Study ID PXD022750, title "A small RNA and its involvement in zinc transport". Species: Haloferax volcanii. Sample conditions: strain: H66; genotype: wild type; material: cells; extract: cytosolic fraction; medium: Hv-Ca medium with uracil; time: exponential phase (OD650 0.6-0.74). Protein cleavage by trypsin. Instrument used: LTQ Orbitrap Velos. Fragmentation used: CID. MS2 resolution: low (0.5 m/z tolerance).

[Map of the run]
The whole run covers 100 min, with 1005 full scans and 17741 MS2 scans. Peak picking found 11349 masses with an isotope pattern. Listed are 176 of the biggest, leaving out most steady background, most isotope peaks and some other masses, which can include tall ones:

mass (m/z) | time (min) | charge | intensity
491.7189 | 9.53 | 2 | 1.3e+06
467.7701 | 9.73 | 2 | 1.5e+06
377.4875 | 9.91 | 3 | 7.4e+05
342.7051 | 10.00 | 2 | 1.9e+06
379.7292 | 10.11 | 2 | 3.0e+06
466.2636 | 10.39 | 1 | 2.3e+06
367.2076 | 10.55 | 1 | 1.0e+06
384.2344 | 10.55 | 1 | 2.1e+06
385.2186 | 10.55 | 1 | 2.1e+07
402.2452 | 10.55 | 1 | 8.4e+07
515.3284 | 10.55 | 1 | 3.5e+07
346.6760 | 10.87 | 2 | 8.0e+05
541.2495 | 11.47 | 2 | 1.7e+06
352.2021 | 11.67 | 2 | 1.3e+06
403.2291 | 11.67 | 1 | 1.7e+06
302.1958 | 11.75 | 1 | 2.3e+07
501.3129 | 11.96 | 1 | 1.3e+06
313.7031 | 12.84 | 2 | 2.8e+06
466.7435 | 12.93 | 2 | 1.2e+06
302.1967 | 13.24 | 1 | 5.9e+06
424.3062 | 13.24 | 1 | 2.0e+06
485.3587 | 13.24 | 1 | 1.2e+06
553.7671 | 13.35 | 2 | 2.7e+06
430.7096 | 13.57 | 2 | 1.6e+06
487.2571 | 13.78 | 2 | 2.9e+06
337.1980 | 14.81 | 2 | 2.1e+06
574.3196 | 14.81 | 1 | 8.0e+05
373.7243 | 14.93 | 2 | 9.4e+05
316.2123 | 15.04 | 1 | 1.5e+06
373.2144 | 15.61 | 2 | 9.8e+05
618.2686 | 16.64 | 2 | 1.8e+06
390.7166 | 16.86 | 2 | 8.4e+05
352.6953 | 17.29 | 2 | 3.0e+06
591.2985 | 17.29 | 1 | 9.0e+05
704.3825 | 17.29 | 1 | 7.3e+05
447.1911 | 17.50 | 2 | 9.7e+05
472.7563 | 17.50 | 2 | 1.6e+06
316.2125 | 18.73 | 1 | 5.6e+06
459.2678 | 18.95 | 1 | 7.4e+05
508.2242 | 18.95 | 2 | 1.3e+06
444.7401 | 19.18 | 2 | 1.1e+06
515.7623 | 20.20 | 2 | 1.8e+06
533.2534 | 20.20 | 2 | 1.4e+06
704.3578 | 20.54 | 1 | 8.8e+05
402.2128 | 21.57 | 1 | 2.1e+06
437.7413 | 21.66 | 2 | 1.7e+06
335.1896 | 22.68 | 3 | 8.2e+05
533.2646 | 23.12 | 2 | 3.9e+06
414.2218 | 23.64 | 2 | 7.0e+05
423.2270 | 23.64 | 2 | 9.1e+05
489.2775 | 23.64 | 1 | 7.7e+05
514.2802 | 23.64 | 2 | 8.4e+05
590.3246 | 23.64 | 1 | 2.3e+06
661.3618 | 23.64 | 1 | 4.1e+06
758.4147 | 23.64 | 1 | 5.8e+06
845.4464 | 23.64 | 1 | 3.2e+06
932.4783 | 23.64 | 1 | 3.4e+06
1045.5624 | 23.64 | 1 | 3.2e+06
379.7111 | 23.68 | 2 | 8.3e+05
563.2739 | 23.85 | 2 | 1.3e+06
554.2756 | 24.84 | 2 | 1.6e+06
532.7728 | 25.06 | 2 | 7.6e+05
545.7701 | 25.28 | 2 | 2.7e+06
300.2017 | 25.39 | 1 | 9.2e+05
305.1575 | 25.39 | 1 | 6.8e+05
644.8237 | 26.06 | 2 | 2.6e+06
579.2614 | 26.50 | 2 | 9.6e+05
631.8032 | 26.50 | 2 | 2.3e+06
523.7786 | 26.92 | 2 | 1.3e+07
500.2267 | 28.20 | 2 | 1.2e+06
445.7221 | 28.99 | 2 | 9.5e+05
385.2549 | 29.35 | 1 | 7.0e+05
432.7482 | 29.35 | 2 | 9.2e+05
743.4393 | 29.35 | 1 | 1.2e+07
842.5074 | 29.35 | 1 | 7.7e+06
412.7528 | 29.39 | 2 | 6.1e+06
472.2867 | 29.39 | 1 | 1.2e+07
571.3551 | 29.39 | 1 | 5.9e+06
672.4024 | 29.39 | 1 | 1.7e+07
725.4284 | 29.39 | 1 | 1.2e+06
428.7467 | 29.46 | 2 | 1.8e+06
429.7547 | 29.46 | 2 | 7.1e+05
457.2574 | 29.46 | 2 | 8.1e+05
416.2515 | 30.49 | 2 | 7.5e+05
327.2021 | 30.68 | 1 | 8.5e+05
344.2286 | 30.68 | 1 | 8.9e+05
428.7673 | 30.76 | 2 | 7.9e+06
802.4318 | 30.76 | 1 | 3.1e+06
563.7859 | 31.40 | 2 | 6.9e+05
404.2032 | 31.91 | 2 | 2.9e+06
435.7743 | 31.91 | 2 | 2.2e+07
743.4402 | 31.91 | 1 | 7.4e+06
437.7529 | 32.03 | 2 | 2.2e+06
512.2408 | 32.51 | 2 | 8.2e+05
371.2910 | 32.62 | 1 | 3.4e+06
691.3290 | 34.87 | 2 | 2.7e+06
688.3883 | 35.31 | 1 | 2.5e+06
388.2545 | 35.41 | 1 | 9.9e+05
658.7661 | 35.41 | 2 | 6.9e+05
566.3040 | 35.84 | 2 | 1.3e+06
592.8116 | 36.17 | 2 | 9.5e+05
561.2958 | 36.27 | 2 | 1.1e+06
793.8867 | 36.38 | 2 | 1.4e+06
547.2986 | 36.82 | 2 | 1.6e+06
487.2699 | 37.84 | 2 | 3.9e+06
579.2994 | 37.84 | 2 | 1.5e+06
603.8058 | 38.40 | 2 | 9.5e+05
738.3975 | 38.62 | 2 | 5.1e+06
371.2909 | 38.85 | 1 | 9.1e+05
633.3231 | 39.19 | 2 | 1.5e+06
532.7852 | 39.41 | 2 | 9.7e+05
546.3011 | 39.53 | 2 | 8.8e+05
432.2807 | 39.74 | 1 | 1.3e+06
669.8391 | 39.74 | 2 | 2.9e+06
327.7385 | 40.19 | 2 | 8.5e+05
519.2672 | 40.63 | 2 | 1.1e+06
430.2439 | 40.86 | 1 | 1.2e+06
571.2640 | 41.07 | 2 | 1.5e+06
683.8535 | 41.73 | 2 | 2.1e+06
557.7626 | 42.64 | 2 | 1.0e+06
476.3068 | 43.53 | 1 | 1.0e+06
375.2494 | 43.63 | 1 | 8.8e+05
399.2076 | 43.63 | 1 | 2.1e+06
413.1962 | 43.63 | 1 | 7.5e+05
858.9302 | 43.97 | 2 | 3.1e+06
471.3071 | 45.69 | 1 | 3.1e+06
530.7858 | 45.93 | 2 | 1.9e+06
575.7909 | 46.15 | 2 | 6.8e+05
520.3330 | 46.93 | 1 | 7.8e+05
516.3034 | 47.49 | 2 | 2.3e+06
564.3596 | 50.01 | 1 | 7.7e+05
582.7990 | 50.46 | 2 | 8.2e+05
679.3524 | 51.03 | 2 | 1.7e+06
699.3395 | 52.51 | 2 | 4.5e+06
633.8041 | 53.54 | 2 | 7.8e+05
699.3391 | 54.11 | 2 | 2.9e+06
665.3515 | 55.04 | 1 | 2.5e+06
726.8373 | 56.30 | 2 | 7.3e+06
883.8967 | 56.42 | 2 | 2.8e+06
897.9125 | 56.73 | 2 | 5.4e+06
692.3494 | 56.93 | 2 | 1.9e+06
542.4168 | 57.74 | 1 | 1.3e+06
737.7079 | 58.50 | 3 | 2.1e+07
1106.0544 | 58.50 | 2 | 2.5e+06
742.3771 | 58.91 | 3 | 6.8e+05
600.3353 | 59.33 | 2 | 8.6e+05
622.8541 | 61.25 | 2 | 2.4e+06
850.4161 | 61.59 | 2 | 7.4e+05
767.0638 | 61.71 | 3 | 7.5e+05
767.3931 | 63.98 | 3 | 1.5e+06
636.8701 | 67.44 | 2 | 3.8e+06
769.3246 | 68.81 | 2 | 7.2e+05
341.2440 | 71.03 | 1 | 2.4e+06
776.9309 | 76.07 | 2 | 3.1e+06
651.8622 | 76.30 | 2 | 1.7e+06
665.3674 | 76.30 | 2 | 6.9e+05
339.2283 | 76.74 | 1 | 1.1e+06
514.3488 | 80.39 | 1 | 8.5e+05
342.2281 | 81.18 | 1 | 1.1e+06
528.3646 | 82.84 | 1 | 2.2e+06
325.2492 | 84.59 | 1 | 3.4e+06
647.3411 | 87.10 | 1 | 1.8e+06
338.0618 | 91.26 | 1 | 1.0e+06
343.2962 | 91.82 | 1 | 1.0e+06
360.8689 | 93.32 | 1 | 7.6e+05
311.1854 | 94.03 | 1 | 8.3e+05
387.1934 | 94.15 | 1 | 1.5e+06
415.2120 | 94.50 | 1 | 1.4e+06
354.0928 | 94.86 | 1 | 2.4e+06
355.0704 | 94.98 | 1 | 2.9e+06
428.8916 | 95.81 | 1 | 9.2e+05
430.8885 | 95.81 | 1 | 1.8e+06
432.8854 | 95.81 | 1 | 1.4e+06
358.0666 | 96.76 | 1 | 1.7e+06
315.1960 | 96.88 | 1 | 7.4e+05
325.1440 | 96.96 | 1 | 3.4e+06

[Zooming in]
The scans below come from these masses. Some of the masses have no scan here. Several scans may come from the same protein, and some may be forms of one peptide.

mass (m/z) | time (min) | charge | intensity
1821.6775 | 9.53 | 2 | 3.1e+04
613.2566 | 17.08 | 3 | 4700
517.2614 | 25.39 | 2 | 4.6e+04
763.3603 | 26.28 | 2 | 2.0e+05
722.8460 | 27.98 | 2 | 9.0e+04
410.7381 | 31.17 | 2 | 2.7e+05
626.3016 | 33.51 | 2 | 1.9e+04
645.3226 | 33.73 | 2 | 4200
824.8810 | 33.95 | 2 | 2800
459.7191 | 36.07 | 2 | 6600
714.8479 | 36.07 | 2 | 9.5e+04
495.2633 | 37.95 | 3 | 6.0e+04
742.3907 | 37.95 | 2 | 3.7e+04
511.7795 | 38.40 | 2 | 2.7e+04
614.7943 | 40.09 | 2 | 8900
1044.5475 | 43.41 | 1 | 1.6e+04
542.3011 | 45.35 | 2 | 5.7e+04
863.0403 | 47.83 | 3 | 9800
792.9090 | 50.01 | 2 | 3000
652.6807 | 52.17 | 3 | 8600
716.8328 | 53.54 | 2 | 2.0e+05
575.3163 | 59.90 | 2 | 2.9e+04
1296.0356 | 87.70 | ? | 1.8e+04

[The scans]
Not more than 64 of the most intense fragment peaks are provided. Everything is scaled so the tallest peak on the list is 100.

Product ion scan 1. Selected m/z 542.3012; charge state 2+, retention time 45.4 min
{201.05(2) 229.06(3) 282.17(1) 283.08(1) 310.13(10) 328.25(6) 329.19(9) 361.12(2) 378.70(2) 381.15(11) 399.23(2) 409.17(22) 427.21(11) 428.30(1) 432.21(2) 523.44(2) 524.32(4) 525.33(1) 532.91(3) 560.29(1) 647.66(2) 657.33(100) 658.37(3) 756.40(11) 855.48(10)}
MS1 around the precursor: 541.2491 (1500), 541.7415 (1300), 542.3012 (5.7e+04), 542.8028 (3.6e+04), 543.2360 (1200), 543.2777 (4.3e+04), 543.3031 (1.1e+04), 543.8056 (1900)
Assigned peaks:
* 432.21 = y_3
* 657.33 = y_5
* 329.19 = y_5++
* 756.40 = y_6
* 378.70 = y_6++
* 855.48 = y_7
* 229.06 = b_2
* 328.25 = b_3
* 427.21 = b_4
* 524.32 = b_5
* 310.13 = b_3-H2O
* 409.17 = b_4-H2O
* 399.23 = a_4
* 428.30 = b_4 iso1
* 525.33 = b_5 iso1
* 658.37 = y_5 iso1
Putative peptide: EVVVPQAWR
ID confidence: very high
Protein: Amino acid ABC transporter permease (JK351_13410, A0A8T5D0A8)

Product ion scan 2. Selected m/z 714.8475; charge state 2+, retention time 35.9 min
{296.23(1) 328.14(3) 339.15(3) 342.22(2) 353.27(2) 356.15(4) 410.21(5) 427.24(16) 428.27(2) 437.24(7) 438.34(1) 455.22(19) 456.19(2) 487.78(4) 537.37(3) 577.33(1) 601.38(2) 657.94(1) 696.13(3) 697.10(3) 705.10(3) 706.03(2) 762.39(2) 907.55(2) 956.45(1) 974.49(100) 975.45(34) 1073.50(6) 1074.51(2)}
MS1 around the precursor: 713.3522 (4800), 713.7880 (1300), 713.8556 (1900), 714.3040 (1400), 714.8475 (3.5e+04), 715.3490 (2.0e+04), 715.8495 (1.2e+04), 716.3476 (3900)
Assigned peaks:
* 577.33 = y_5
* 762.39 = y_7
* 974.49 = y_9
* 487.78 = y_9++
* 1073.50 = y_10
* 537.37 = y_10++
* 356.15 = b_5
* 455.22 = b_6
* 956.45 = y_9-H2O
* 339.15 = b_5-NH3
* 437.24 = b_6-H2O
* 328.14 = a_5
* 427.24 = a_6
* 438.34 = b_6-H2O iso1
* 456.19 = b_6 iso1
* 975.45 = y_9 iso1
* 1074.51 = y_10 iso1
Putative peptide: GGIGAVPDGQMEAAR
ID confidence: very high
Protein: Amino acid ABC transporter permease (JK351_13410, A0A8T5D0A8)

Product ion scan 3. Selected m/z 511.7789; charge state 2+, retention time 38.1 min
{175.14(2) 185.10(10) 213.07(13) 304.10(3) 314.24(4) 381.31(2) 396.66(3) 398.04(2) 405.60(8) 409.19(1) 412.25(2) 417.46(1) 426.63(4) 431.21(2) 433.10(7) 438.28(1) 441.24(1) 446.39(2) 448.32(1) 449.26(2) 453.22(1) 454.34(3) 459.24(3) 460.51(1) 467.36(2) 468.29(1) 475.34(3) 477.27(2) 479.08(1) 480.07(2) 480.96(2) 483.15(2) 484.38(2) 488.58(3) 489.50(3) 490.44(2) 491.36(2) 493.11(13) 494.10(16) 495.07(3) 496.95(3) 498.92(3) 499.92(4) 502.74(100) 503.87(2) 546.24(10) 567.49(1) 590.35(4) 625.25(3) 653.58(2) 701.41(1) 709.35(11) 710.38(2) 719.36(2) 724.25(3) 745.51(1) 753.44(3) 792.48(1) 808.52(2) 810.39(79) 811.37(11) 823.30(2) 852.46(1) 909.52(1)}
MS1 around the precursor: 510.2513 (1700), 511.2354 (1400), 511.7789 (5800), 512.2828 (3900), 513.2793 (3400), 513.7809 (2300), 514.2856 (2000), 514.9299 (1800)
Assigned peaks:
* 304.10 = y_2
* 433.10 = y_3
* 546.24 = y_4
* 709.35 = y_5
* 810.39 = y_6
* 405.60 = y_6++
* 213.07 = b_2
* 314.24 = b_3
* 477.27 = b_4
* 590.35 = b_5
* 719.36 = b_6
* 459.24 = b_4-H2O
* 185.10 = a_2
* 502.74 = precursor-H2O++
* 710.38 = y_5 iso1
* 811.37 = y_6 iso1
Putative peptide: LVTYLEER
ID confidence: very high
Protein: Amino acid ABC transporter permease (JK351_13410, A0A8T5D0A8)

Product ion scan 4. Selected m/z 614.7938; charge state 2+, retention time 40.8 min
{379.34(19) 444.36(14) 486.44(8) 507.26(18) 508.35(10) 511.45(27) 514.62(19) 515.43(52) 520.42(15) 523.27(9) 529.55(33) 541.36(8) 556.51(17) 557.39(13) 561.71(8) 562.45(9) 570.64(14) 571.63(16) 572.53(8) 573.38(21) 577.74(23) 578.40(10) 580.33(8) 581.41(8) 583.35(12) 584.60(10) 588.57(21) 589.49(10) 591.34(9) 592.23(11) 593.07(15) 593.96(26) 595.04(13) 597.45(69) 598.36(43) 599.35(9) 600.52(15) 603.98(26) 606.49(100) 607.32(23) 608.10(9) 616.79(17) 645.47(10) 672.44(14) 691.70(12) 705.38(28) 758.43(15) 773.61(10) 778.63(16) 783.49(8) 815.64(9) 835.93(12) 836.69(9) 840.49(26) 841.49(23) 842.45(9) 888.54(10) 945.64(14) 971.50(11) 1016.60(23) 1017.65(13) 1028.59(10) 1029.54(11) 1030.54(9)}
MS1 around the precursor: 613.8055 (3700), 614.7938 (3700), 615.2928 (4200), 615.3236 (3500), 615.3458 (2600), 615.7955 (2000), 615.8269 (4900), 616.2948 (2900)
Assigned peaks:
* 379.34 = y_3
* 507.26 = y_4
* 783.49 = y_6
* 840.49 = y_7
* 971.50 = y_8
* 486.44 = y_8++
* 1028.59 = y_9
* 591.34 = b_6-H2O
Putative peptide: SLGMGYIQGM[Oxidation]R
ID confidence: high
Protein: Amino acid ABC transporter permease (JK351_13410, A0A8T5D0A8)

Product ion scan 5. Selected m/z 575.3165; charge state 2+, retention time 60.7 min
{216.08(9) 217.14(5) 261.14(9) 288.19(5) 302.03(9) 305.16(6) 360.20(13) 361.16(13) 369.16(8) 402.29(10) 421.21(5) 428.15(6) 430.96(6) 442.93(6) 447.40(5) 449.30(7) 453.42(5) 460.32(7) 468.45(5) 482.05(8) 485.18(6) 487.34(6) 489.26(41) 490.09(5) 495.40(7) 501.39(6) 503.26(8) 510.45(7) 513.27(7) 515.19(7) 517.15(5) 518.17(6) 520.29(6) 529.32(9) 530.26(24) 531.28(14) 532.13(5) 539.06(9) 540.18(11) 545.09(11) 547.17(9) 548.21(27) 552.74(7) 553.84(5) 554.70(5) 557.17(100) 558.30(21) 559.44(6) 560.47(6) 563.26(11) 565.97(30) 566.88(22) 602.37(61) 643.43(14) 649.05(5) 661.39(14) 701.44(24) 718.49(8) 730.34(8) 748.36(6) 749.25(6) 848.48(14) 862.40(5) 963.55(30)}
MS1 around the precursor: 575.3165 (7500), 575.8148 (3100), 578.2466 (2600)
Assigned peaks:
* 288.19 = y_2
* 402.29 = y_3
* 489.26 = y_4
* 602.37 = y_5
* 701.44 = y_6
* 848.48 = y_7
* 963.55 = y_8
* 449.30 = b_4
* 548.21 = b_5
* 661.39 = b_6
* 748.36 = b_7
* 862.40 = b_8
* 530.26 = b_5-H2O
* 643.43 = b_6-H2O
* 730.34 = b_7-H2O
* 421.21 = a_4
* 520.29 = a_5
* 302.03 = b_3 or y_5++
* 565.97 = precursor-H2O++
* 490.09 = y_4 iso1
Putative peptide: SVDFVLSNLR
ID confidence: very high
Protein: DUF7847 domain-containing protein (G3A49_01505, A0A6C0UQN1)

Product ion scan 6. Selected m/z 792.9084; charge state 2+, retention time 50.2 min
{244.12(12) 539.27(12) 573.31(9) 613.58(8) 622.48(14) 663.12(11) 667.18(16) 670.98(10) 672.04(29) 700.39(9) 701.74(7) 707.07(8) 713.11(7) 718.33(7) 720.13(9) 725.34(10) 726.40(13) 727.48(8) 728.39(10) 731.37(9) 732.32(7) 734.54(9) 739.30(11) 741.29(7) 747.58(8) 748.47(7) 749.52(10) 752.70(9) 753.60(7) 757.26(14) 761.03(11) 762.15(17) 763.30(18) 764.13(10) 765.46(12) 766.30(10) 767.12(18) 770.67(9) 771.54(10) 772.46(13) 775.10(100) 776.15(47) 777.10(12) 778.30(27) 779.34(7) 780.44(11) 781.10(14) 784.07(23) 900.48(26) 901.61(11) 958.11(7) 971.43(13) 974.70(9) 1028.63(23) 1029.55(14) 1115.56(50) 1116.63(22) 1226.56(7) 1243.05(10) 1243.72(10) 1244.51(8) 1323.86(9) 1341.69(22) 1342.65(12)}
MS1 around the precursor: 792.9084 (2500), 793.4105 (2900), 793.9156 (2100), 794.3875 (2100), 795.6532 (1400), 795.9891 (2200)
Assigned peaks:
* 244.12 = y_2
* 573.31 = y_5
* 900.48 = y_8
* 971.43 = y_9
* 1028.63 = y_10
* 1115.56 = y_11
* 1243.72 = y_12
* 622.48 = y_12++
* 1342.65 = y_13
* 672.04 = y_13++
* 728.39 = y_14++
* 1341.69 = b_13
* 1226.56 = y_12-NH3
* 539.27 = b_5-H2O
* 780.44 = b_8-H2O
* 784.07 = precursor-H2O++
* 901.61 = y_8 iso1
* 1029.55 = y_10 iso1
* 1116.63 = y_11 iso1
Putative peptide: ELVQSGALDVDDVPK
ID confidence: very high
Protein: Threonine synthase (JK351_06770, A0A8T5CPB8)

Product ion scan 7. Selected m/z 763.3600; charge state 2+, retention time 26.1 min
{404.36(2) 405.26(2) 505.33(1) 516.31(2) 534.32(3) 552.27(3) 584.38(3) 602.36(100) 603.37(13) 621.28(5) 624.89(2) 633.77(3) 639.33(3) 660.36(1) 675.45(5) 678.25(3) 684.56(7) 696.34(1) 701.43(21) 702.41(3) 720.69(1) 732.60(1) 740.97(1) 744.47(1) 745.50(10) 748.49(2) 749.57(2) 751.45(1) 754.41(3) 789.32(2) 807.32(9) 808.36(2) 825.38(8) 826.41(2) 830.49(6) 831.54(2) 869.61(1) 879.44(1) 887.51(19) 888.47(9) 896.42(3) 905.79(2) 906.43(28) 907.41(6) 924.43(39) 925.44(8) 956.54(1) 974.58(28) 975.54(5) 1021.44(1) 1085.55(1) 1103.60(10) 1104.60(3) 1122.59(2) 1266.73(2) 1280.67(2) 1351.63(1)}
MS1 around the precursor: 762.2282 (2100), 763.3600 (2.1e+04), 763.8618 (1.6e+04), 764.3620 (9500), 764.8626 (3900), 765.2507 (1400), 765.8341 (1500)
Assigned peaks:
* 505.33 = y_5
* 602.36 = y_6
* 701.43 = y_7
* 830.49 = y_8
* 887.51 = y_9
* 974.58 = y_10
* 1103.60 = y_11
* 1266.73 = y_12
* 633.77 = y_12++
* 552.27 = b_5
* 639.33 = b_6
* 696.34 = b_7
* 825.38 = b_8
* 924.43 = b_9
* 1351.63 = b_14
* 584.38 = y_6-H2O
* 675.45 = y_13-H2O++
* 534.32 = b_5-H2O
* 621.28 = b_6-H2O
* 678.25 = b_7-H2O
* 807.32 = b_8-H2O
* 906.43 = b_9-H2O
* 896.42 = a_9
* 754.41 = precursor-H2O++
* 603.37 = y_6 iso1
* 702.41 = y_7 iso1
* 826.41 = b_8 iso1
* 831.54 = y_8 iso1
* 888.47 = y_9 iso1
* 907.41 = b_9-H2O iso1
* 925.44 = b_9 iso1
* 975.54 = y_10 iso1
Putative peptide: SATYESGEVPTGTAR
ID confidence: very high
Protein: NADH-quinone oxidoreductase subunit A (FQA18_00805, A0A558GFL3)

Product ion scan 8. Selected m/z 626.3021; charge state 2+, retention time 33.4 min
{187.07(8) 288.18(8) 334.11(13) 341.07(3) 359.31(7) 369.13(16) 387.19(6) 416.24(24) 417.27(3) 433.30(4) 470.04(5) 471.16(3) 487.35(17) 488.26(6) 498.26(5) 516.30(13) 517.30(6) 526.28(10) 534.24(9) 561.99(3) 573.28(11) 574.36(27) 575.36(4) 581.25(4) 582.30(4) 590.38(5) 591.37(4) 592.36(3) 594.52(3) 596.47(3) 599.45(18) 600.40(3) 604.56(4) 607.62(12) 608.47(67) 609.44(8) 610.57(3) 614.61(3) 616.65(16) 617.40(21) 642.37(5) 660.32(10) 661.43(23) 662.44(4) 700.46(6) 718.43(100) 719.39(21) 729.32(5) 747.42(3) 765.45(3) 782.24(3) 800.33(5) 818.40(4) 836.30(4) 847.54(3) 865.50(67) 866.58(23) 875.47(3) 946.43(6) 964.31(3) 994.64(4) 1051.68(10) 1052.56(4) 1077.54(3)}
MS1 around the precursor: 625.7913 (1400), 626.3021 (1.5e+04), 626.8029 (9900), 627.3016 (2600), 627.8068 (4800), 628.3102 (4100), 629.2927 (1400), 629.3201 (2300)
Assigned peaks:
* 288.18 = y_2
* 359.31 = y_3
* 416.24 = y_4
* 487.35 = y_5
* 574.36 = y_6
* 661.43 = y_7
* 718.43 = y_8
* 865.50 = y_9
* 433.30 = y_9++
* 994.64 = y_10
* 1051.68 = y_11
* 526.28 = y_11++
* 561.99 = y_12++
* 387.19 = b_4
* 534.24 = b_5
* 765.45 = b_8
* 836.30 = b_9
* 964.31 = b_11
* 1077.54 = b_12
* 700.46 = y_8-H2O
* 847.54 = y_9-H2O
* 369.13 = b_4-H2O
* 516.30 = b_5-H2O
* 573.28 = b_6-H2O
* 660.32 = b_7-H2O
* 747.42 = b_8-H2O
* 818.40 = b_9-H2O
* 875.47 = b_10-H2O
* 946.43 = b_11-H2O
* 617.40 = precursor-H2O++
* 417.27 = y_4 iso1
* 488.26 = y_5 iso1
* 517.30 = b_5-H2O iso1
* 575.36 = y_6 iso1
* 662.44 = y_7 iso1
* 719.39 = y_8 iso1
* 866.58 = y_9 iso1
* 1052.56 = y_11 iso1
Putative peptide: EAGEFGSSAGALR
ID confidence: high
Protein: Superoxide dismutase [Mn] 1 (sod1, Q03300) (or a close relative)

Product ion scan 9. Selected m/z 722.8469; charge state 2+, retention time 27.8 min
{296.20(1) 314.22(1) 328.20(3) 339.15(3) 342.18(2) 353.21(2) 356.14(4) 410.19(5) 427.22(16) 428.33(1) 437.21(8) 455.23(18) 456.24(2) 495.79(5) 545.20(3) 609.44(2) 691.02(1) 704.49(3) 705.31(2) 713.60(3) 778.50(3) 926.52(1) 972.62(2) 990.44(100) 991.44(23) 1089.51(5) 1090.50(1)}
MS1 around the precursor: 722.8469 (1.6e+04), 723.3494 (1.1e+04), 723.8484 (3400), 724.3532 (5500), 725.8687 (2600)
Relative to scan 2, this peptide measures about 16.00 Da heavier. The peaks in common include scan 2's b_5 and b_6. Moved by the same mass, divided by the ion's charge: that scan's y_7 to 778.50, y_9 to 990.44, y_9++ to 495.79, y_10 to 1089.51, y_10++ to 545.20.
Assigned peaks:
* 778.50 = y_7
* 990.44 = y_9
* 495.79 = y_9++
* 1089.51 = y_10
* 545.20 = y_10++
* 609.44 = y_12++
* 356.14 = b_5
* 455.23 = b_6
* 339.15 = b_5-NH3
* 437.21 = b_6-H2O
* 328.20 = a_5
* 427.22 = a_6
* 456.24 = b_6 iso1
* 991.44 = y_9 iso1
* 1090.50 = y_10 iso1
Putative peptide: GGIGAVPDGQM[Oxidation]EAAR
ID confidence: high
Protein: Amino acid ABC transporter permease (JK351_13410, A0A8T5D0A8)

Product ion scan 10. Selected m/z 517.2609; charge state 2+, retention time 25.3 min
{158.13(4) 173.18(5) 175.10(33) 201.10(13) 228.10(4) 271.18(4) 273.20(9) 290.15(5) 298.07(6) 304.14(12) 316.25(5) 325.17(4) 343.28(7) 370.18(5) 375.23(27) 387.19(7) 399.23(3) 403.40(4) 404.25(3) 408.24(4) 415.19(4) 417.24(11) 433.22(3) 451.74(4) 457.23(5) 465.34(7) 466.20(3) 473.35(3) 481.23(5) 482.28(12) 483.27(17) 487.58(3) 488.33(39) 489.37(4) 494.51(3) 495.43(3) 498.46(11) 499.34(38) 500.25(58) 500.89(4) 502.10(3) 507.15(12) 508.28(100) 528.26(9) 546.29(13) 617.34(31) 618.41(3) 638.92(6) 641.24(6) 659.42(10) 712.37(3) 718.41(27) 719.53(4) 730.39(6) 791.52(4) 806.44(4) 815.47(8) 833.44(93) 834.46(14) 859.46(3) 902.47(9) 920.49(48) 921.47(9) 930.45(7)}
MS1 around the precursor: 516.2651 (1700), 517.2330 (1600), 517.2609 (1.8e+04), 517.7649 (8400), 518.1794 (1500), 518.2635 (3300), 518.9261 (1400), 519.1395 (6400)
Assigned peaks:
* 175.10 = y_1
* 304.14 = y_2
* 375.23 = y_3
* 488.33 = y_4
* 617.34 = y_5
* 718.41 = y_6
* 833.44 = y_7
* 920.49 = y_8
* 201.10 = b_2
* 316.25 = b_3
* 417.24 = b_4
* 546.29 = b_5
* 659.42 = b_6
* 730.39 = b_7
* 859.46 = b_8
* 158.13 = y_1-NH3
* 815.47 = y_7-H2O
* 902.47 = y_8-H2O
* 399.23 = b_4-H2O
* 528.26 = b_5-H2O
* 712.37 = b_7-H2O
* 173.18 = a_2
* 508.28 = precursor-H2O++
* 489.37 = y_4 iso1
* 618.41 = y_5 iso1
* 719.53 = y_6 iso1
* 834.46 = y_7 iso1
* 921.47 = y_8 iso1
Putative peptide: ISDTELAER
ID confidence: very high
Protein: AsnC family transcriptional regulator (FQA18_05605, A0A6C0UU66)

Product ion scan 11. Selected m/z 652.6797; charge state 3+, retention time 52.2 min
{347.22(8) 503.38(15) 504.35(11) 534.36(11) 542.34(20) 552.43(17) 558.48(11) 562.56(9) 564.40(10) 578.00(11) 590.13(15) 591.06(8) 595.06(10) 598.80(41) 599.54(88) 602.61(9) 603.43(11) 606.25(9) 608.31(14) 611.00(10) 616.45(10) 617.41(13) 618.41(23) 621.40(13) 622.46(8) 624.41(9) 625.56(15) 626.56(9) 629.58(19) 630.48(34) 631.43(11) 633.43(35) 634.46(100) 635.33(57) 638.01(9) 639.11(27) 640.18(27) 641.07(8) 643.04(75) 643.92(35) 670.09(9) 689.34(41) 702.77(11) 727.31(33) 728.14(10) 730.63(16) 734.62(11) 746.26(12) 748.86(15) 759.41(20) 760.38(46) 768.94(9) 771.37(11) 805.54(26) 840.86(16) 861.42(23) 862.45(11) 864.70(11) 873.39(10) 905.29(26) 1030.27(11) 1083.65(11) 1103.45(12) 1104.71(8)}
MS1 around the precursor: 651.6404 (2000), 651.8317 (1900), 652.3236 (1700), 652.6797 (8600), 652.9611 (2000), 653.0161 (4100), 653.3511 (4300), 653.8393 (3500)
Assigned peaks:
* 347.22 = y_3
* 503.38 = y_5
* 618.41 = y_6
* 689.34 = y_7
* 760.38 = y_8
* 873.39 = y_9
* 1083.65 = b_10
* 542.34 = b_10++
* 598.80 = b_11++
* 634.46 = b_12++
* 670.09 = b_13++
* 727.31 = b_14++
* 805.54 = b_16++
* 840.86 = b_17++
Putative peptide: VQKLDEDAALLAADGVAEK
ID confidence: very high
Protein: Large ribosomal subunit protein uL15 (rpl15, A0A6C0UYD0)

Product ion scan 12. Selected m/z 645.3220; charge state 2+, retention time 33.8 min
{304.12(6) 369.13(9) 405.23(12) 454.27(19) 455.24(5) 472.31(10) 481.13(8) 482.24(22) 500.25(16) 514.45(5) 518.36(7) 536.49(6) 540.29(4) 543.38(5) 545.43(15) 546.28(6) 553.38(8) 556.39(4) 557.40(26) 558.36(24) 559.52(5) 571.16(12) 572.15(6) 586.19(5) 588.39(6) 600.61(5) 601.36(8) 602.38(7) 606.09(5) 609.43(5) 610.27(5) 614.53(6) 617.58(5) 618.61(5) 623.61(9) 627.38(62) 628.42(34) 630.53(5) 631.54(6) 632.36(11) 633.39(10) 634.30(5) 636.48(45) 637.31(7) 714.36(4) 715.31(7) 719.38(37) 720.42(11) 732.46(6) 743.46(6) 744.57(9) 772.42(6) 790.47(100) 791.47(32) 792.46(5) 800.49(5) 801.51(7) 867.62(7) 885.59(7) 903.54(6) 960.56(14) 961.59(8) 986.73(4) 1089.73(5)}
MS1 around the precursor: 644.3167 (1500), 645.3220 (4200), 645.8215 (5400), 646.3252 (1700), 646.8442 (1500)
Assigned peaks:
* 304.12 = y_2
* 405.23 = y_3
* 518.36 = y_4
* 632.36 = y_5
* 719.38 = y_6
* 790.47 = y_7
* 903.54 = y_8
* 960.56 = y_9
* 545.43 = y_10++
* 500.25 = b_5
* 571.16 = b_6
* 369.13 = b_4-H2O
* 482.24 = b_5-H2O
* 636.48 = precursor-H2O++
* 572.15 = b_6 iso1
* 720.42 = y_6 iso1
* 791.47 = y_7 iso1
* 961.59 = y_9 iso1
Putative peptide: EAEGIASNITER
ID confidence: very high
Protein: Cell division protein FtsZ 2 (ftsZ2, D4GSH7)

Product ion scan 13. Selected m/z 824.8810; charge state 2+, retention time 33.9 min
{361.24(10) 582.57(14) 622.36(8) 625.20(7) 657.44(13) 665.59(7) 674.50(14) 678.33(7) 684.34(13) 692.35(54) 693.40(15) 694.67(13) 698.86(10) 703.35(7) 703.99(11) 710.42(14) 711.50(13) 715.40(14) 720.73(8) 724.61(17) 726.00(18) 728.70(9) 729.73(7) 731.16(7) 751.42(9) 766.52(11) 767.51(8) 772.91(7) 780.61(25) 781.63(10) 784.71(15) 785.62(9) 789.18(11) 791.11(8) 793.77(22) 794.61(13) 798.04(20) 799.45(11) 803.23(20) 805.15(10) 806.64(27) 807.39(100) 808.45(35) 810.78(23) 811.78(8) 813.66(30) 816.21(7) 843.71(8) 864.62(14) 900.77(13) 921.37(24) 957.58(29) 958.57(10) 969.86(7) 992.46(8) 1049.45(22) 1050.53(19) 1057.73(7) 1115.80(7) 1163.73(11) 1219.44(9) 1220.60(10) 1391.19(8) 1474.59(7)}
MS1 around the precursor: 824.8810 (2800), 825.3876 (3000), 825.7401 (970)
Assigned peaks:
* 361.24 = y_3
* 692.35 = y_6
* 807.39 = y_7
* 921.37 = y_9
* 992.46 = y_10
* 1049.45 = y_11
* 1219.44 = y_13
* 674.50 = y_14++
* 657.44 = b_7
* 957.58 = b_11
* 1474.59 = b_16
* 665.59 = y_14-H2O++
* 710.42 = b_8-H2O
* 693.40 = y_6 iso1
* 808.45 = y_7 iso1
* 958.57 = b_11 iso1
Putative peptide: SLTQGLGAGGDPSM[Oxidation]GER
ID confidence: very high
Protein: Cell division protein FtsZ 2 (ftsZ2, D4GSH7)

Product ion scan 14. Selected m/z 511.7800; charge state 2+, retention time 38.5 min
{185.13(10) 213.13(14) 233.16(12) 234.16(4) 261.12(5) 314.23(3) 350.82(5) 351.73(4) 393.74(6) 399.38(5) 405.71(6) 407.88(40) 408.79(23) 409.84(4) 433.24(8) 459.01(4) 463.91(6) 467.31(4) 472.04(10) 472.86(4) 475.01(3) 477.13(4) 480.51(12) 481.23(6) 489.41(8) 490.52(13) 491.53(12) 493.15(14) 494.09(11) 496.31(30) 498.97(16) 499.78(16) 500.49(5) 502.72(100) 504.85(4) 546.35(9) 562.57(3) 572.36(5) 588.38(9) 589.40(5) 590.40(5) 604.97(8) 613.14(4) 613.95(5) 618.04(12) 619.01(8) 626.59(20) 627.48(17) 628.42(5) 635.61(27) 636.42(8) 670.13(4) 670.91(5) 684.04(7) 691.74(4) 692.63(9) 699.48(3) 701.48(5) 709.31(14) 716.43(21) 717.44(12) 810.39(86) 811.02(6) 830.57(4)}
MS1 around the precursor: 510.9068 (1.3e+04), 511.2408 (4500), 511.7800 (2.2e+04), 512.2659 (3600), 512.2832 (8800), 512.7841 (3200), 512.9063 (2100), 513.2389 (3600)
Same precursor as scan 3 and at about the same time. Shared peaks include that scan's b_2, b_3, b_4, y_3, y_4, y_5 and y_6.
Assigned peaks:
* 433.24 = y_3
* 546.35 = y_4
* 709.31 = y_5
* 810.39 = y_6
* 213.13 = b_2
* 314.23 = b_3
* 477.13 = b_4
* 572.36 = b_5-H2O
* 701.48 = b_6-H2O
* 185.13 = a_2
* 502.72 = precursor-H2O++
Putative peptide: LVTYLEER
ID confidence: very high
Protein: Amino acid ABC transporter permease (JK351_13410, A0A8T5D0A8)

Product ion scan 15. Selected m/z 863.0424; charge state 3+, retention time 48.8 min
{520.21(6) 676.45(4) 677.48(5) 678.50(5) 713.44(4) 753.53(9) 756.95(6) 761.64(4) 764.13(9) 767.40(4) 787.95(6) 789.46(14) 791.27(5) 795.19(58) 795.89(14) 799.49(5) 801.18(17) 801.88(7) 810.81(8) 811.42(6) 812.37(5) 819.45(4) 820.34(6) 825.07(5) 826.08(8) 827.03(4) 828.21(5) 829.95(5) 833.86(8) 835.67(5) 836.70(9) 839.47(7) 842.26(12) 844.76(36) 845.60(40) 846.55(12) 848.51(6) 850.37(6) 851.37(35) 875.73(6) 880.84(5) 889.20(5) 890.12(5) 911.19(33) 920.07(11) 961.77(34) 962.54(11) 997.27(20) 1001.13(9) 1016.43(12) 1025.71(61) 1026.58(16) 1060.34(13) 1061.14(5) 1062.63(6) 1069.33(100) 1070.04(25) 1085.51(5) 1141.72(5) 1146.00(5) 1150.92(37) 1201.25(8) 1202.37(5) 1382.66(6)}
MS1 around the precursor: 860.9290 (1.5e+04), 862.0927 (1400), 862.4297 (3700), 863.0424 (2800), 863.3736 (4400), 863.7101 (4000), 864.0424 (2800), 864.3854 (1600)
Assigned peaks:
* 791.27 = y_7
* 753.53 = y_15++
* 810.81 = y_16++
* 911.19 = y_18++
* 961.77 = y_19++
* 997.27 = y_20++
* 1025.71 = y_21++
* 1069.33 = y_22++
* 1150.92 = y_23++
* 1201.25 = y_24++
* 801.18 = y_24+++
* 767.40 = b_8
* 1016.43 = y_21-H2O++
* 520.21 = b_5-H2O
* 820.34 = b_9-H2O
Putative peptide: ADTYSGATAEDGDHGSGGFIDDTSLK
ID confidence: very high
Protein: Amino acid ABC transporter permease (JK351_13410, A0A8T5D0A8)

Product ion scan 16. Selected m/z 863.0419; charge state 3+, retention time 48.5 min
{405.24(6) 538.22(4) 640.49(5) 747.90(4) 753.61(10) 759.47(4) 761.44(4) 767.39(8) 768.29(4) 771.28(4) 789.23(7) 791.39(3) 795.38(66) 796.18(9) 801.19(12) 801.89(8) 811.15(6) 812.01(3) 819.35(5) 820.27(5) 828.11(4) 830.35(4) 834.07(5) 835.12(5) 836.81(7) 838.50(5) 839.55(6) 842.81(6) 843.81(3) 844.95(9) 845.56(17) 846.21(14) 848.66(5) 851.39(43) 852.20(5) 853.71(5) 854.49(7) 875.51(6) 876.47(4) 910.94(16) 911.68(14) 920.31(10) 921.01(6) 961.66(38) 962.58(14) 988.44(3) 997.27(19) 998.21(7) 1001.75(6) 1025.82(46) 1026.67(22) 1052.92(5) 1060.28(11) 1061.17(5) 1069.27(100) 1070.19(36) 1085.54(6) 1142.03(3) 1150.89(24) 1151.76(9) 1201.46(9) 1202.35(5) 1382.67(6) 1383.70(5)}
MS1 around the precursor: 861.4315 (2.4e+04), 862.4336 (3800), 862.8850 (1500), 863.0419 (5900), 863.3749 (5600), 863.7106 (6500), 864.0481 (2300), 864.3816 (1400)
The same precursor as scan 15 and at about the same time. The peaks in common include that scan's y_18++, y_19++, y_20++, y_21++, y_22++, y_23++, y_24++ and y_24+++.
Assigned peaks:
* 791.39 = y_7
* 753.61 = y_15++
* 811.15 = y_16++
* 875.51 = y_17++
* 910.94 = y_18++
* 961.66 = y_19++
* 997.27 = y_20++
* 1025.82 = y_21++
* 1069.27 = y_22++
* 1150.89 = y_23++
* 1201.46 = y_24++
* 801.19 = y_24+++
* 538.22 = b_5
* 767.39 = b_8
* 838.50 = b_9
* 801.89 = y_16-H2O++
* 820.27 = b_9-H2O
* 1060.28 = y_22-H2O++ or y_22-NH3++
Putative peptide: ADTYSGATAEDGDHGSGGFIDDTSLK
ID confidence: very high
Protein: Amino acid ABC transporter permease (JK351_13410, A0A8T5D0A8)

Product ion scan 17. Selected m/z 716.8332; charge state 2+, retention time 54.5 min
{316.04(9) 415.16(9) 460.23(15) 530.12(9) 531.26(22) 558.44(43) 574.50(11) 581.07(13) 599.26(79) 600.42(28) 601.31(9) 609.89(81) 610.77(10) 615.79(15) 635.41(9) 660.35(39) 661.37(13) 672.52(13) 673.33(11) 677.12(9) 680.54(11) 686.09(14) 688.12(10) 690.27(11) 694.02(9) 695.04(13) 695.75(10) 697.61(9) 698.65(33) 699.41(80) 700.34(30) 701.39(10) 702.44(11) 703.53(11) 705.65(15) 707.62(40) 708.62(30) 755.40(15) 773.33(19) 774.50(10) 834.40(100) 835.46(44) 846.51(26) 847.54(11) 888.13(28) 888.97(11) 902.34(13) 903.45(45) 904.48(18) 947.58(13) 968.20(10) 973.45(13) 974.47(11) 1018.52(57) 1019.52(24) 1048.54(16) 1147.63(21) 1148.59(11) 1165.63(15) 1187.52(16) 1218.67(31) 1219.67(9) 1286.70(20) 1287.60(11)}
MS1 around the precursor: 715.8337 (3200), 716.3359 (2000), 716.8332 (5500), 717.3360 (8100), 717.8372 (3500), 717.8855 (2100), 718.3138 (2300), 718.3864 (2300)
Assigned peaks:
* 460.23 = y_4
* 531.26 = y_5
* 660.35 = y_6
* 846.51 = y_7
* 903.45 = y_8
* 1018.52 = y_9
* 1147.63 = y_10
* 574.50 = y_10++
* 1218.67 = y_11
* 609.89 = y_11++
* 415.16 = b_4
* 530.12 = b_5
* 773.33 = b_7
* 902.34 = b_8
* 973.45 = b_9
* 1187.52 = b_11
* 1286.70 = b_12
* 755.40 = b_7-H2O
* 707.62 = precursor-H2O++
* 661.37 = y_6 iso1
* 774.50 = b_7 iso1
* 847.54 = y_7 iso1
* 904.48 = y_8 iso1
* 1019.52 = y_9 iso1
* 1148.59 = y_10 iso1
* 1219.67 = y_11 iso1
* 1287.60 = b_12 iso1
Putative peptide: DVAEDGWEADVVK
ID confidence: very high
Protein: Large ribosomal subunit protein uL15 (rpl15, A0A6C0UYD0)

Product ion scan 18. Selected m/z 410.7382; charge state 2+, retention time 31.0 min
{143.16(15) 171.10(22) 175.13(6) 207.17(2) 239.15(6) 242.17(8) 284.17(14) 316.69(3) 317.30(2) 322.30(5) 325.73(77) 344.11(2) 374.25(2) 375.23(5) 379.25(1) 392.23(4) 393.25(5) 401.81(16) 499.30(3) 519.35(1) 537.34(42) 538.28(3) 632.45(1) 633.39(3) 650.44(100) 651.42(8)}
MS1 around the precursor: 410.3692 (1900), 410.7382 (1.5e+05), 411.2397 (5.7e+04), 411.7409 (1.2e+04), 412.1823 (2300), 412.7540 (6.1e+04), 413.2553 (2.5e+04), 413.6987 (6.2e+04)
Assigned peaks:
* 175.13 = y_1
* 322.30 = y_2
* 537.34 = y_4
* 650.44 = y_5
* 325.73 = y_5++
* 375.23 = y_6++
* 171.10 = b_2
* 284.17 = b_3
* 499.30 = b_5
* 392.23 = y_3-NH3
* 633.39 = y_5-NH3
* 316.69 = y_5-H2O++
* 143.16 = a_2
* 401.81 = precursor-H2O++
* 538.28 = y_4 iso1
* 651.42 = y_5 iso1
Putative peptide: AVLQSFR
ID confidence: very high
Protein: DUF7847 domain-containing protein (G3A49_01505, A0A6C0UQN1)

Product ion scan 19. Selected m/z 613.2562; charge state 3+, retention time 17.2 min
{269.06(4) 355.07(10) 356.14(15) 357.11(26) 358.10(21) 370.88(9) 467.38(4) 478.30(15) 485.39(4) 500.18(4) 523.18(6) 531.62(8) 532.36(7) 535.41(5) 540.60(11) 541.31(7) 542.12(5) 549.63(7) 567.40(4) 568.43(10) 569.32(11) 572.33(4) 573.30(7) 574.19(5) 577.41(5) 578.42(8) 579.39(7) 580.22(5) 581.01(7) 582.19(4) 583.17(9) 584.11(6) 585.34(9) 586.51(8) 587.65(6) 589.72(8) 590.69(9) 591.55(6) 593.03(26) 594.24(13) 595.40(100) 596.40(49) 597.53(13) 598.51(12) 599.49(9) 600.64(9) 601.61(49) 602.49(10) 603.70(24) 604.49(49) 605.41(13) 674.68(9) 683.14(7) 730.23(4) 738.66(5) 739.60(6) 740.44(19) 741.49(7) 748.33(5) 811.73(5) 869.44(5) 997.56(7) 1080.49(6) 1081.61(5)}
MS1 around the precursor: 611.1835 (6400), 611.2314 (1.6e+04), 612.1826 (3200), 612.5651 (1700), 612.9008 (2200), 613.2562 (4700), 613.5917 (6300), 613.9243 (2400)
Assigned peaks:
* 478.30 = y_4
* 740.44 = y_6
* 370.88 = y_6++
* 869.44 = y_7
* 601.61 = b_5
* 485.39 = b_9++
* 1080.49 = b_10-H2O
* 602.49 = b_5 iso1
* 741.49 = y_6 iso1
* 1081.61 = b_10-H2O iso1
Putative peptide: ESQQQHSGSEFDSSER
ID confidence: very high
Protein: Cell division protein FtsZ 2 (ftsZ2, D4GSH7)

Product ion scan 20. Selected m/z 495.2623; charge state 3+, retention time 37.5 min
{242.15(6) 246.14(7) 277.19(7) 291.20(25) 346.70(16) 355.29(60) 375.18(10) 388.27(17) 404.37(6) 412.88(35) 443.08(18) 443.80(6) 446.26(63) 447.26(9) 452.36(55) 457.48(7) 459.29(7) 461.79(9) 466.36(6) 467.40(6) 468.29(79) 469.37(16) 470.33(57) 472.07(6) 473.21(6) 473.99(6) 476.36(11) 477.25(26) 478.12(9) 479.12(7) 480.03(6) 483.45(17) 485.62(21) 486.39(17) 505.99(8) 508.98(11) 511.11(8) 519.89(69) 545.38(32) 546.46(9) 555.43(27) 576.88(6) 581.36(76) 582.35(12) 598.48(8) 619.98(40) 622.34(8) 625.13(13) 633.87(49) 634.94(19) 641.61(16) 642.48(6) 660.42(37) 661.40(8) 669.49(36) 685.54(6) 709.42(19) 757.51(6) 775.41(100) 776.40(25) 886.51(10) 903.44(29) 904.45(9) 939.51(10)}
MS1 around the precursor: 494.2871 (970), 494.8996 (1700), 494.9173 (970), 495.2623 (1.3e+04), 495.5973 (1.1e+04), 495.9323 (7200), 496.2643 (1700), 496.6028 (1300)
Assigned peaks:
* 246.14 = y_2
* 375.18 = y_3
* 446.26 = y_4
* 545.38 = y_5
* 660.42 = y_6
* 775.41 = y_7
* 388.27 = y_7++
* 903.44 = y_8
* 452.36 = y_8++
* 508.98 = y_9++
* 468.29 = b_4
* 581.36 = b_5
* 291.20 = b_5++
* 709.42 = b_6
* 355.29 = b_6++
* 412.88 = b_7++
* 939.51 = b_8
* 470.33 = b_8++
* 519.89 = b_9++
* 555.43 = b_10++
* 619.98 = b_11++
* 669.49 = b_12++
* 447.26 = y_4 iso1
* 469.37 = b_4 iso1
* 546.46 = y_5 iso1
* 582.35 = b_5 iso1
* 661.40 = y_6 iso1
* 776.40 = y_7 iso1
* 904.45 = y_8 iso1
Putative peptide: RPDVLQDDVAEVK
ID confidence: very high
Protein: Large ribosomal subunit protein uL15 (rpl15, A0A6C0UYD0)

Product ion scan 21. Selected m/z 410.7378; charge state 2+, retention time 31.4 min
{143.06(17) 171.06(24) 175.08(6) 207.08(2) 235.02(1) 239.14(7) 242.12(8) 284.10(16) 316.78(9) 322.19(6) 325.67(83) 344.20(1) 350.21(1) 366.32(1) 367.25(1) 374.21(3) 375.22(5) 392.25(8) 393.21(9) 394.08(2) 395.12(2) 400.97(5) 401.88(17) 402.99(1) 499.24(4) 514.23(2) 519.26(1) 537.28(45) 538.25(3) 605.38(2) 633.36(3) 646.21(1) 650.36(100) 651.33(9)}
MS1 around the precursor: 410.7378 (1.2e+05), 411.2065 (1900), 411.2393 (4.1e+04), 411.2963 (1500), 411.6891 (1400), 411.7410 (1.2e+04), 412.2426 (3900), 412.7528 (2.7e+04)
Same precursor as scan 18 and at about the same time. The peaks in common include that scan's b_3, b_5, y_1, y_2, y_4, y_5, y_5++ and y_6++.
Assigned peaks:
* 175.08 = y_1
* 322.19 = y_2
* 537.28 = y_4
* 650.36 = y_5
* 325.67 = y_5++
* 375.22 = y_6++
* 171.06 = b_2
* 284.10 = b_3
* 499.24 = b_5
* 392.25 = y_3-NH3
* 633.36 = y_5-NH3
* 316.78 = y_5-H2O++
* 143.06 = a_2
* 401.88 = precursor-H2O++
* 538.25 = y_4 iso1
* 651.33 = y_5 iso1
Putative peptide: AVLQSFR
ID confidence: very high
Protein: DUF7847 domain-containing protein (G3A49_01505, A0A6C0UQN1)

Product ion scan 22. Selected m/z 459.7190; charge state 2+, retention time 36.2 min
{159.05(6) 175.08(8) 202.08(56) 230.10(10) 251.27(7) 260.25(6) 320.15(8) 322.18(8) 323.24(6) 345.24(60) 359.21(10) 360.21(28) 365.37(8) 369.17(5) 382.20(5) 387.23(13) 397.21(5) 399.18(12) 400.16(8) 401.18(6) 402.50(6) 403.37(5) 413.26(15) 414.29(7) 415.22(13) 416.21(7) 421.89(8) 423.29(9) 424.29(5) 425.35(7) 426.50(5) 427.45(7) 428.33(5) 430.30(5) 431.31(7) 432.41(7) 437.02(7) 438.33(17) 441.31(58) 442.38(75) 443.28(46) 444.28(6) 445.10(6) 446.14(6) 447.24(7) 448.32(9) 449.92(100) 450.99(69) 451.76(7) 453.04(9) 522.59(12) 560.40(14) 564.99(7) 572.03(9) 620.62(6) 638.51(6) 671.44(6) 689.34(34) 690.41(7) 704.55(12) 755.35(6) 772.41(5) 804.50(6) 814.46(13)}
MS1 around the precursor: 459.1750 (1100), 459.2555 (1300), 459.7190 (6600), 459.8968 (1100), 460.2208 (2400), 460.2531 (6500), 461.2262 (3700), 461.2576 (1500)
Assigned peaks:
* 260.25 = y_2
* 560.40 = y_4
* 689.34 = y_5
* 345.24 = y_5++
* 804.50 = y_6
* 230.10 = b_2
* 359.21 = b_3
* 772.41 = b_6
* 671.44 = y_5-H2O
* 755.35 = b_6-NH3
* 202.08 = a_2
* 159.05 = immonium W
* 690.41 = y_5 iso1
Putative peptide: NDENWLK
ID confidence: very high
Protein: DUF4013 domain-containing protein (JK351_16220, A0A8T5D1L5)

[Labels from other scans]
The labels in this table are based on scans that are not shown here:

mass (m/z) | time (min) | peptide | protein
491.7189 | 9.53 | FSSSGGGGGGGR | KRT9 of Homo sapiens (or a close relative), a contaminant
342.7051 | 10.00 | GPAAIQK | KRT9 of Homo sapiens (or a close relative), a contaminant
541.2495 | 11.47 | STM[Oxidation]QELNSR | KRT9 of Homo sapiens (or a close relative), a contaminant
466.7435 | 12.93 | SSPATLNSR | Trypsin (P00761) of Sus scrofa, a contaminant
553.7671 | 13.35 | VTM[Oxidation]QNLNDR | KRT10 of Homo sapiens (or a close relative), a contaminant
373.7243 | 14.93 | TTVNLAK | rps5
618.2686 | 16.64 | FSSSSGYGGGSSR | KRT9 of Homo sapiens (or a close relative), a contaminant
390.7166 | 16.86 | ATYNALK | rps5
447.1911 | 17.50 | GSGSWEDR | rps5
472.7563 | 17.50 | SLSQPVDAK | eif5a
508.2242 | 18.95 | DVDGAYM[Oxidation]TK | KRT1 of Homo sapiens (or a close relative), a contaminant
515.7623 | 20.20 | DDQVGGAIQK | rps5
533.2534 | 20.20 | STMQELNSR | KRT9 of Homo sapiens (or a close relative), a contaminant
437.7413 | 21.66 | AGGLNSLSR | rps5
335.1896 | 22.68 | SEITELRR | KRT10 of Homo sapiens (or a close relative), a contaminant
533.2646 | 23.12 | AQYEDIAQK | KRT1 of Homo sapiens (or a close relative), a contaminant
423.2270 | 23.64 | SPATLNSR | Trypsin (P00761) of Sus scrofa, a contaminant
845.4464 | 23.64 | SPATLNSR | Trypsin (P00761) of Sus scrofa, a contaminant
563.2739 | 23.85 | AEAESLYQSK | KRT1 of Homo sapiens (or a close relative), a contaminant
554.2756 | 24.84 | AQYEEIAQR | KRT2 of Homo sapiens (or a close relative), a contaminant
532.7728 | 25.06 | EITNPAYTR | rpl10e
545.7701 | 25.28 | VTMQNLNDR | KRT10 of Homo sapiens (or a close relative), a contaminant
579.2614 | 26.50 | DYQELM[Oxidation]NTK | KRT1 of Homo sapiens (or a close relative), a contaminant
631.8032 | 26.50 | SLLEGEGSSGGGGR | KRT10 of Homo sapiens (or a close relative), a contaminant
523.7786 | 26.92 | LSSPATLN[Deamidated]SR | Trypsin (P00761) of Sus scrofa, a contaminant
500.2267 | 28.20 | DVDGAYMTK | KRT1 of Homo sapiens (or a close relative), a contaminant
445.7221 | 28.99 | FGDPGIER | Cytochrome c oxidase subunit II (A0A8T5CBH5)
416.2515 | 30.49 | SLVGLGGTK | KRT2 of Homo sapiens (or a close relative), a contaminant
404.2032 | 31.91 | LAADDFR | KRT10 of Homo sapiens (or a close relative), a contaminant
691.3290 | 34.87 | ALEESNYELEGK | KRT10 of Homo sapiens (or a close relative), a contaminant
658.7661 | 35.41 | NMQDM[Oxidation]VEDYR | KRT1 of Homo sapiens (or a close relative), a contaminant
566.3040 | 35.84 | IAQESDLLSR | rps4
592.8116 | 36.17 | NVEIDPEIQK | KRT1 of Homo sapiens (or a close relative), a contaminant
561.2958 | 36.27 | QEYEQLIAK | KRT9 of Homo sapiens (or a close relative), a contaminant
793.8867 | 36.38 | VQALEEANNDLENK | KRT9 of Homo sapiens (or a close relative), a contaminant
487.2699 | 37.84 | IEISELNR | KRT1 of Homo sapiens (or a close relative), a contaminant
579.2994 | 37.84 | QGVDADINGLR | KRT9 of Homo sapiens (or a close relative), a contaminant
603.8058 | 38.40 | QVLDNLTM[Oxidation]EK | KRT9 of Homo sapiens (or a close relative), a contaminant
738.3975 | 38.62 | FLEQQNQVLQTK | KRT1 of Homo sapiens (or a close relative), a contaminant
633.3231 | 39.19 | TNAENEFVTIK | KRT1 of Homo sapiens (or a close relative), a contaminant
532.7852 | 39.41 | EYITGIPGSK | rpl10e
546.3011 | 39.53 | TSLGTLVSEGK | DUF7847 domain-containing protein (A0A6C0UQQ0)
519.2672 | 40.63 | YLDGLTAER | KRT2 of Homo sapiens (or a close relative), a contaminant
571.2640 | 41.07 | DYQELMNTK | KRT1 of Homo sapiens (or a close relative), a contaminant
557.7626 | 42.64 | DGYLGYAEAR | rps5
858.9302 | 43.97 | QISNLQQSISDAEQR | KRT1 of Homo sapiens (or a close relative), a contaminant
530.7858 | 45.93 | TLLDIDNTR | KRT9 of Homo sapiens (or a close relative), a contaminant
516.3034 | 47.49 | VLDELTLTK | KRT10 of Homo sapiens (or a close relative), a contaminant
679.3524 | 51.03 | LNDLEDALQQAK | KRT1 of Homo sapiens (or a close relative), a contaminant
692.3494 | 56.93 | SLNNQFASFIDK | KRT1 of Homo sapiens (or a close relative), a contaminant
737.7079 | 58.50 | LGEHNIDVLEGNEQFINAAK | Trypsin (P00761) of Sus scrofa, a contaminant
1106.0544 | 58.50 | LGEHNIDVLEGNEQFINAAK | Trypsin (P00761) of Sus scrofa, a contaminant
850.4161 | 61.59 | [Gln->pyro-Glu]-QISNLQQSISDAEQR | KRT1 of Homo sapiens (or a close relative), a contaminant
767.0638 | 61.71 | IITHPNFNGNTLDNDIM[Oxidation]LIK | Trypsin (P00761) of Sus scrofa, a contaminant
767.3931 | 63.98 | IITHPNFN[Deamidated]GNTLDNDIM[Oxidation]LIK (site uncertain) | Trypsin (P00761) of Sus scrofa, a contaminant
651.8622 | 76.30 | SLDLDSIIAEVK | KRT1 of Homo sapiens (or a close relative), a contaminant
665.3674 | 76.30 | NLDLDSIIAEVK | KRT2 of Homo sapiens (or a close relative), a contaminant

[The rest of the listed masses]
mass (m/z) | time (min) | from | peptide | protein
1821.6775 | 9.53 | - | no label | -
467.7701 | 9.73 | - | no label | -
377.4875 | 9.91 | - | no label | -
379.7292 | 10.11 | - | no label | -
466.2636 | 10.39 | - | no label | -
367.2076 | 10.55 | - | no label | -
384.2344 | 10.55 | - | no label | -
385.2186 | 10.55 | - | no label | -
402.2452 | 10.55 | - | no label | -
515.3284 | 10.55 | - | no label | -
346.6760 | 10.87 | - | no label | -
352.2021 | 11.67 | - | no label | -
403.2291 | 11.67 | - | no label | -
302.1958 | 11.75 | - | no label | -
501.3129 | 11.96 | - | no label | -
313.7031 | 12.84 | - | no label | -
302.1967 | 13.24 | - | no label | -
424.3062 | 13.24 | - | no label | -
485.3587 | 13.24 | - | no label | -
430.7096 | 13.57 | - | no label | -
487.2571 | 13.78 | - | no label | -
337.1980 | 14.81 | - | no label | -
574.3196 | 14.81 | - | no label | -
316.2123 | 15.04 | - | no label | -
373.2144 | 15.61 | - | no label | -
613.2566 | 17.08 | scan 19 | ESQQQHSGSEFDSSER | ftsZ2
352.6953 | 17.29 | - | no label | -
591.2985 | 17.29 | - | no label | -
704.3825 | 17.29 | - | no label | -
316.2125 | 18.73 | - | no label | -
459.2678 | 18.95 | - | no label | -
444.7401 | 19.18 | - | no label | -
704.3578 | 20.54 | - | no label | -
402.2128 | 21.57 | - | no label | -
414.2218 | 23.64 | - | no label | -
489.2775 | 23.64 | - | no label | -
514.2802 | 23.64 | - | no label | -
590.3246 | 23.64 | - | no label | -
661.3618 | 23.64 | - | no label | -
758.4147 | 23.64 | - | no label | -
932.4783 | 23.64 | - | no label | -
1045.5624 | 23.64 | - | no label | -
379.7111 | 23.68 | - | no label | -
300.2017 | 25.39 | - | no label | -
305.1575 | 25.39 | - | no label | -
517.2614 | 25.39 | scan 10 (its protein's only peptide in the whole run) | ISDTELAER | AsnC family transcriptional regulator (A0A6C0UU66) (rests on one peptide)
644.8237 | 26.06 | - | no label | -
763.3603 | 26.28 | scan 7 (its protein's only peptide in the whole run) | SATYESGEVPTGTAR | NADH-quinone oxidoreductase subunit A (A0A558GFL3) (rests on one peptide)
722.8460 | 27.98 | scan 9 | GGIGAVPDGQM[Oxidation]EAAR | Amino acid ABC transporter permease (A0A8T5D0A8)
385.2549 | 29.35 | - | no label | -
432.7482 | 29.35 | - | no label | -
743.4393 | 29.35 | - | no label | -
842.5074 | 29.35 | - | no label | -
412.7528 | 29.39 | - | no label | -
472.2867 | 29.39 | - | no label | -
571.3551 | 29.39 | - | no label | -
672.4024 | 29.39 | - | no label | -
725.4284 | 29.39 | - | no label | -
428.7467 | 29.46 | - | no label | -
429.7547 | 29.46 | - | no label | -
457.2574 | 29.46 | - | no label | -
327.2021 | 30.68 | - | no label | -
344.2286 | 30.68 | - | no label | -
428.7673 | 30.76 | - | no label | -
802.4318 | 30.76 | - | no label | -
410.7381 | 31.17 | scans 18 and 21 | AVLQSFR | DUF7847 domain-containing protein (A0A6C0UQN1)
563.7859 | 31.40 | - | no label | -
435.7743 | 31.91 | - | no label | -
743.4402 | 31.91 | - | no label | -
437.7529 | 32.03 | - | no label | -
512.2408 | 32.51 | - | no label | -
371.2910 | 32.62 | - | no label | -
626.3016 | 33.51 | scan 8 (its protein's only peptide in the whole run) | EAGEFGSSAGALR | sod1 (or a close relative) (rests on one peptide)
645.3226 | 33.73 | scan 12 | EAEGIASNITER | ftsZ2
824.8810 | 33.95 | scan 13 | SLTQGLGAGGDPSM[Oxidation]GER | ftsZ2
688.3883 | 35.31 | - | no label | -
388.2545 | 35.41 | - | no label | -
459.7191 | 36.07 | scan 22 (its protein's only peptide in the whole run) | NDENWLK | DUF4013 domain-containing protein (A0A8T5D1L5) (rests on one peptide)
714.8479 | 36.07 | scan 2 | GGIGAVPDGQMEAAR | Amino acid ABC transporter permease (A0A8T5D0A8)
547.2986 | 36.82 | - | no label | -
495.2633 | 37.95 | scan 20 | RPDVLQDDVAEVK | rpl15
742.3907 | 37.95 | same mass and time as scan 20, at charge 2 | RPDVLQDDVAEVK | rpl15
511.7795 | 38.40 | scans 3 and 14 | LVTYLEER | Amino acid ABC transporter permease (A0A8T5D0A8)
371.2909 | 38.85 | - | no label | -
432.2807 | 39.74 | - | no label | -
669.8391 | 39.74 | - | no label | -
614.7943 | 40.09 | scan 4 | SLGMGYIQGM[Oxidation]R | Amino acid ABC transporter permease (A0A8T5D0A8)
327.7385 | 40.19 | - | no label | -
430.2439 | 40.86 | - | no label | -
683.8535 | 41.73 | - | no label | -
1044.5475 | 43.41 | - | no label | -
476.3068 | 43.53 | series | probably a PEG-type polymer or detergent, in a series with steps of C2H4O | -
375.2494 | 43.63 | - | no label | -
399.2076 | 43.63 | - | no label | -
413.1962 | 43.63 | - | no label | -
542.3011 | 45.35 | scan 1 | EVVVPQAWR | Amino acid ABC transporter permease (A0A8T5D0A8)
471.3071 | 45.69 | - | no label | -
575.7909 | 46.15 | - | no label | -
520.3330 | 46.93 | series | probably a PEG-type polymer or detergent, in a series with steps of C2H4O | -
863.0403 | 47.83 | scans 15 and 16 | ADTYSGATAEDGDHGSGGFIDDTSLK | Amino acid ABC transporter permease (A0A8T5D0A8)
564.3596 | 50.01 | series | probably a PEG-type polymer or detergent, in a series with steps of C2H4O | -
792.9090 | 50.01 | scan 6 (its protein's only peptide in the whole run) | ELVQSGALDVDDVPK | Threonine synthase (A0A8T5CPB8) (rests on one peptide)
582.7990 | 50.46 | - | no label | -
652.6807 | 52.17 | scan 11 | VQKLDEDAALLAADGVAEK | rpl15
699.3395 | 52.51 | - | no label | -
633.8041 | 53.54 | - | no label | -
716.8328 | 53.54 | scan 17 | DVAEDGWEADVVK | rpl15
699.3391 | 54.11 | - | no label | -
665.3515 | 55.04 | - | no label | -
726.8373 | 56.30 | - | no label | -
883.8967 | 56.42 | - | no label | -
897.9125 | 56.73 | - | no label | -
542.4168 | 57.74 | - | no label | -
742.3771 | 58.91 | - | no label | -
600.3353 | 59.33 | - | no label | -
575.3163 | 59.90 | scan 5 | SVDFVLSNLR | DUF7847 domain-containing protein (A0A6C0UQN1)
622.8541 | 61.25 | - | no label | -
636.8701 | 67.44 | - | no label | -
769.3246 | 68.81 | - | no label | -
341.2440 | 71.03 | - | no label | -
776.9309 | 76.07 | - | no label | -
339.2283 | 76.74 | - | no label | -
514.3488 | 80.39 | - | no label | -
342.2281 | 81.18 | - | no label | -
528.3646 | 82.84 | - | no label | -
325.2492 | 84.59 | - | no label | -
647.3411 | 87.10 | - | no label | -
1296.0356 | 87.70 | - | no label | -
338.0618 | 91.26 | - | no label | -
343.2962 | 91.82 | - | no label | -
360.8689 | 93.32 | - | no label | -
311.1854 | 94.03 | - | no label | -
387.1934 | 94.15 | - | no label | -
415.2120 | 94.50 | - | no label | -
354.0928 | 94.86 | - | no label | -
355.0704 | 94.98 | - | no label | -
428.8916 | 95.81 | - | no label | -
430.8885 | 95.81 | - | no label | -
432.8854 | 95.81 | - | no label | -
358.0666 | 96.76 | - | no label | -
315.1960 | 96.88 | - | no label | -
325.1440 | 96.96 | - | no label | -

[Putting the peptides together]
- Scans 1, 2, 3, 4, 9, 14, 15 and 16: 5 peptides of Amino acid ABC transporter permease (JK351_13410, A0A8T5D0A8). These scans cover residues 2-27, 164-198 and 261-268 of its 276 residues.
- Scans 5, 18 and 21: 2 peptides of DUF7847 domain-containing protein (G3A49_01505, A0A6C0UQN1). These scans cover residues 2-8 and 171-180 of its 271 residues.
- Scans 11, 17 and 20: 3 peptides of Large ribosomal subunit protein uL15 (rpl15, A0A6C0UYD0). These scans cover residues 54-85 and 96-108 of its 165 residues.
- Scans 12, 13 and 19: 3 peptides of Cell division protein FtsZ 2 (ftsZ2, D4GSH7). These scans cover residues 84-100, 292-303 and 358-373 of its 400 residues.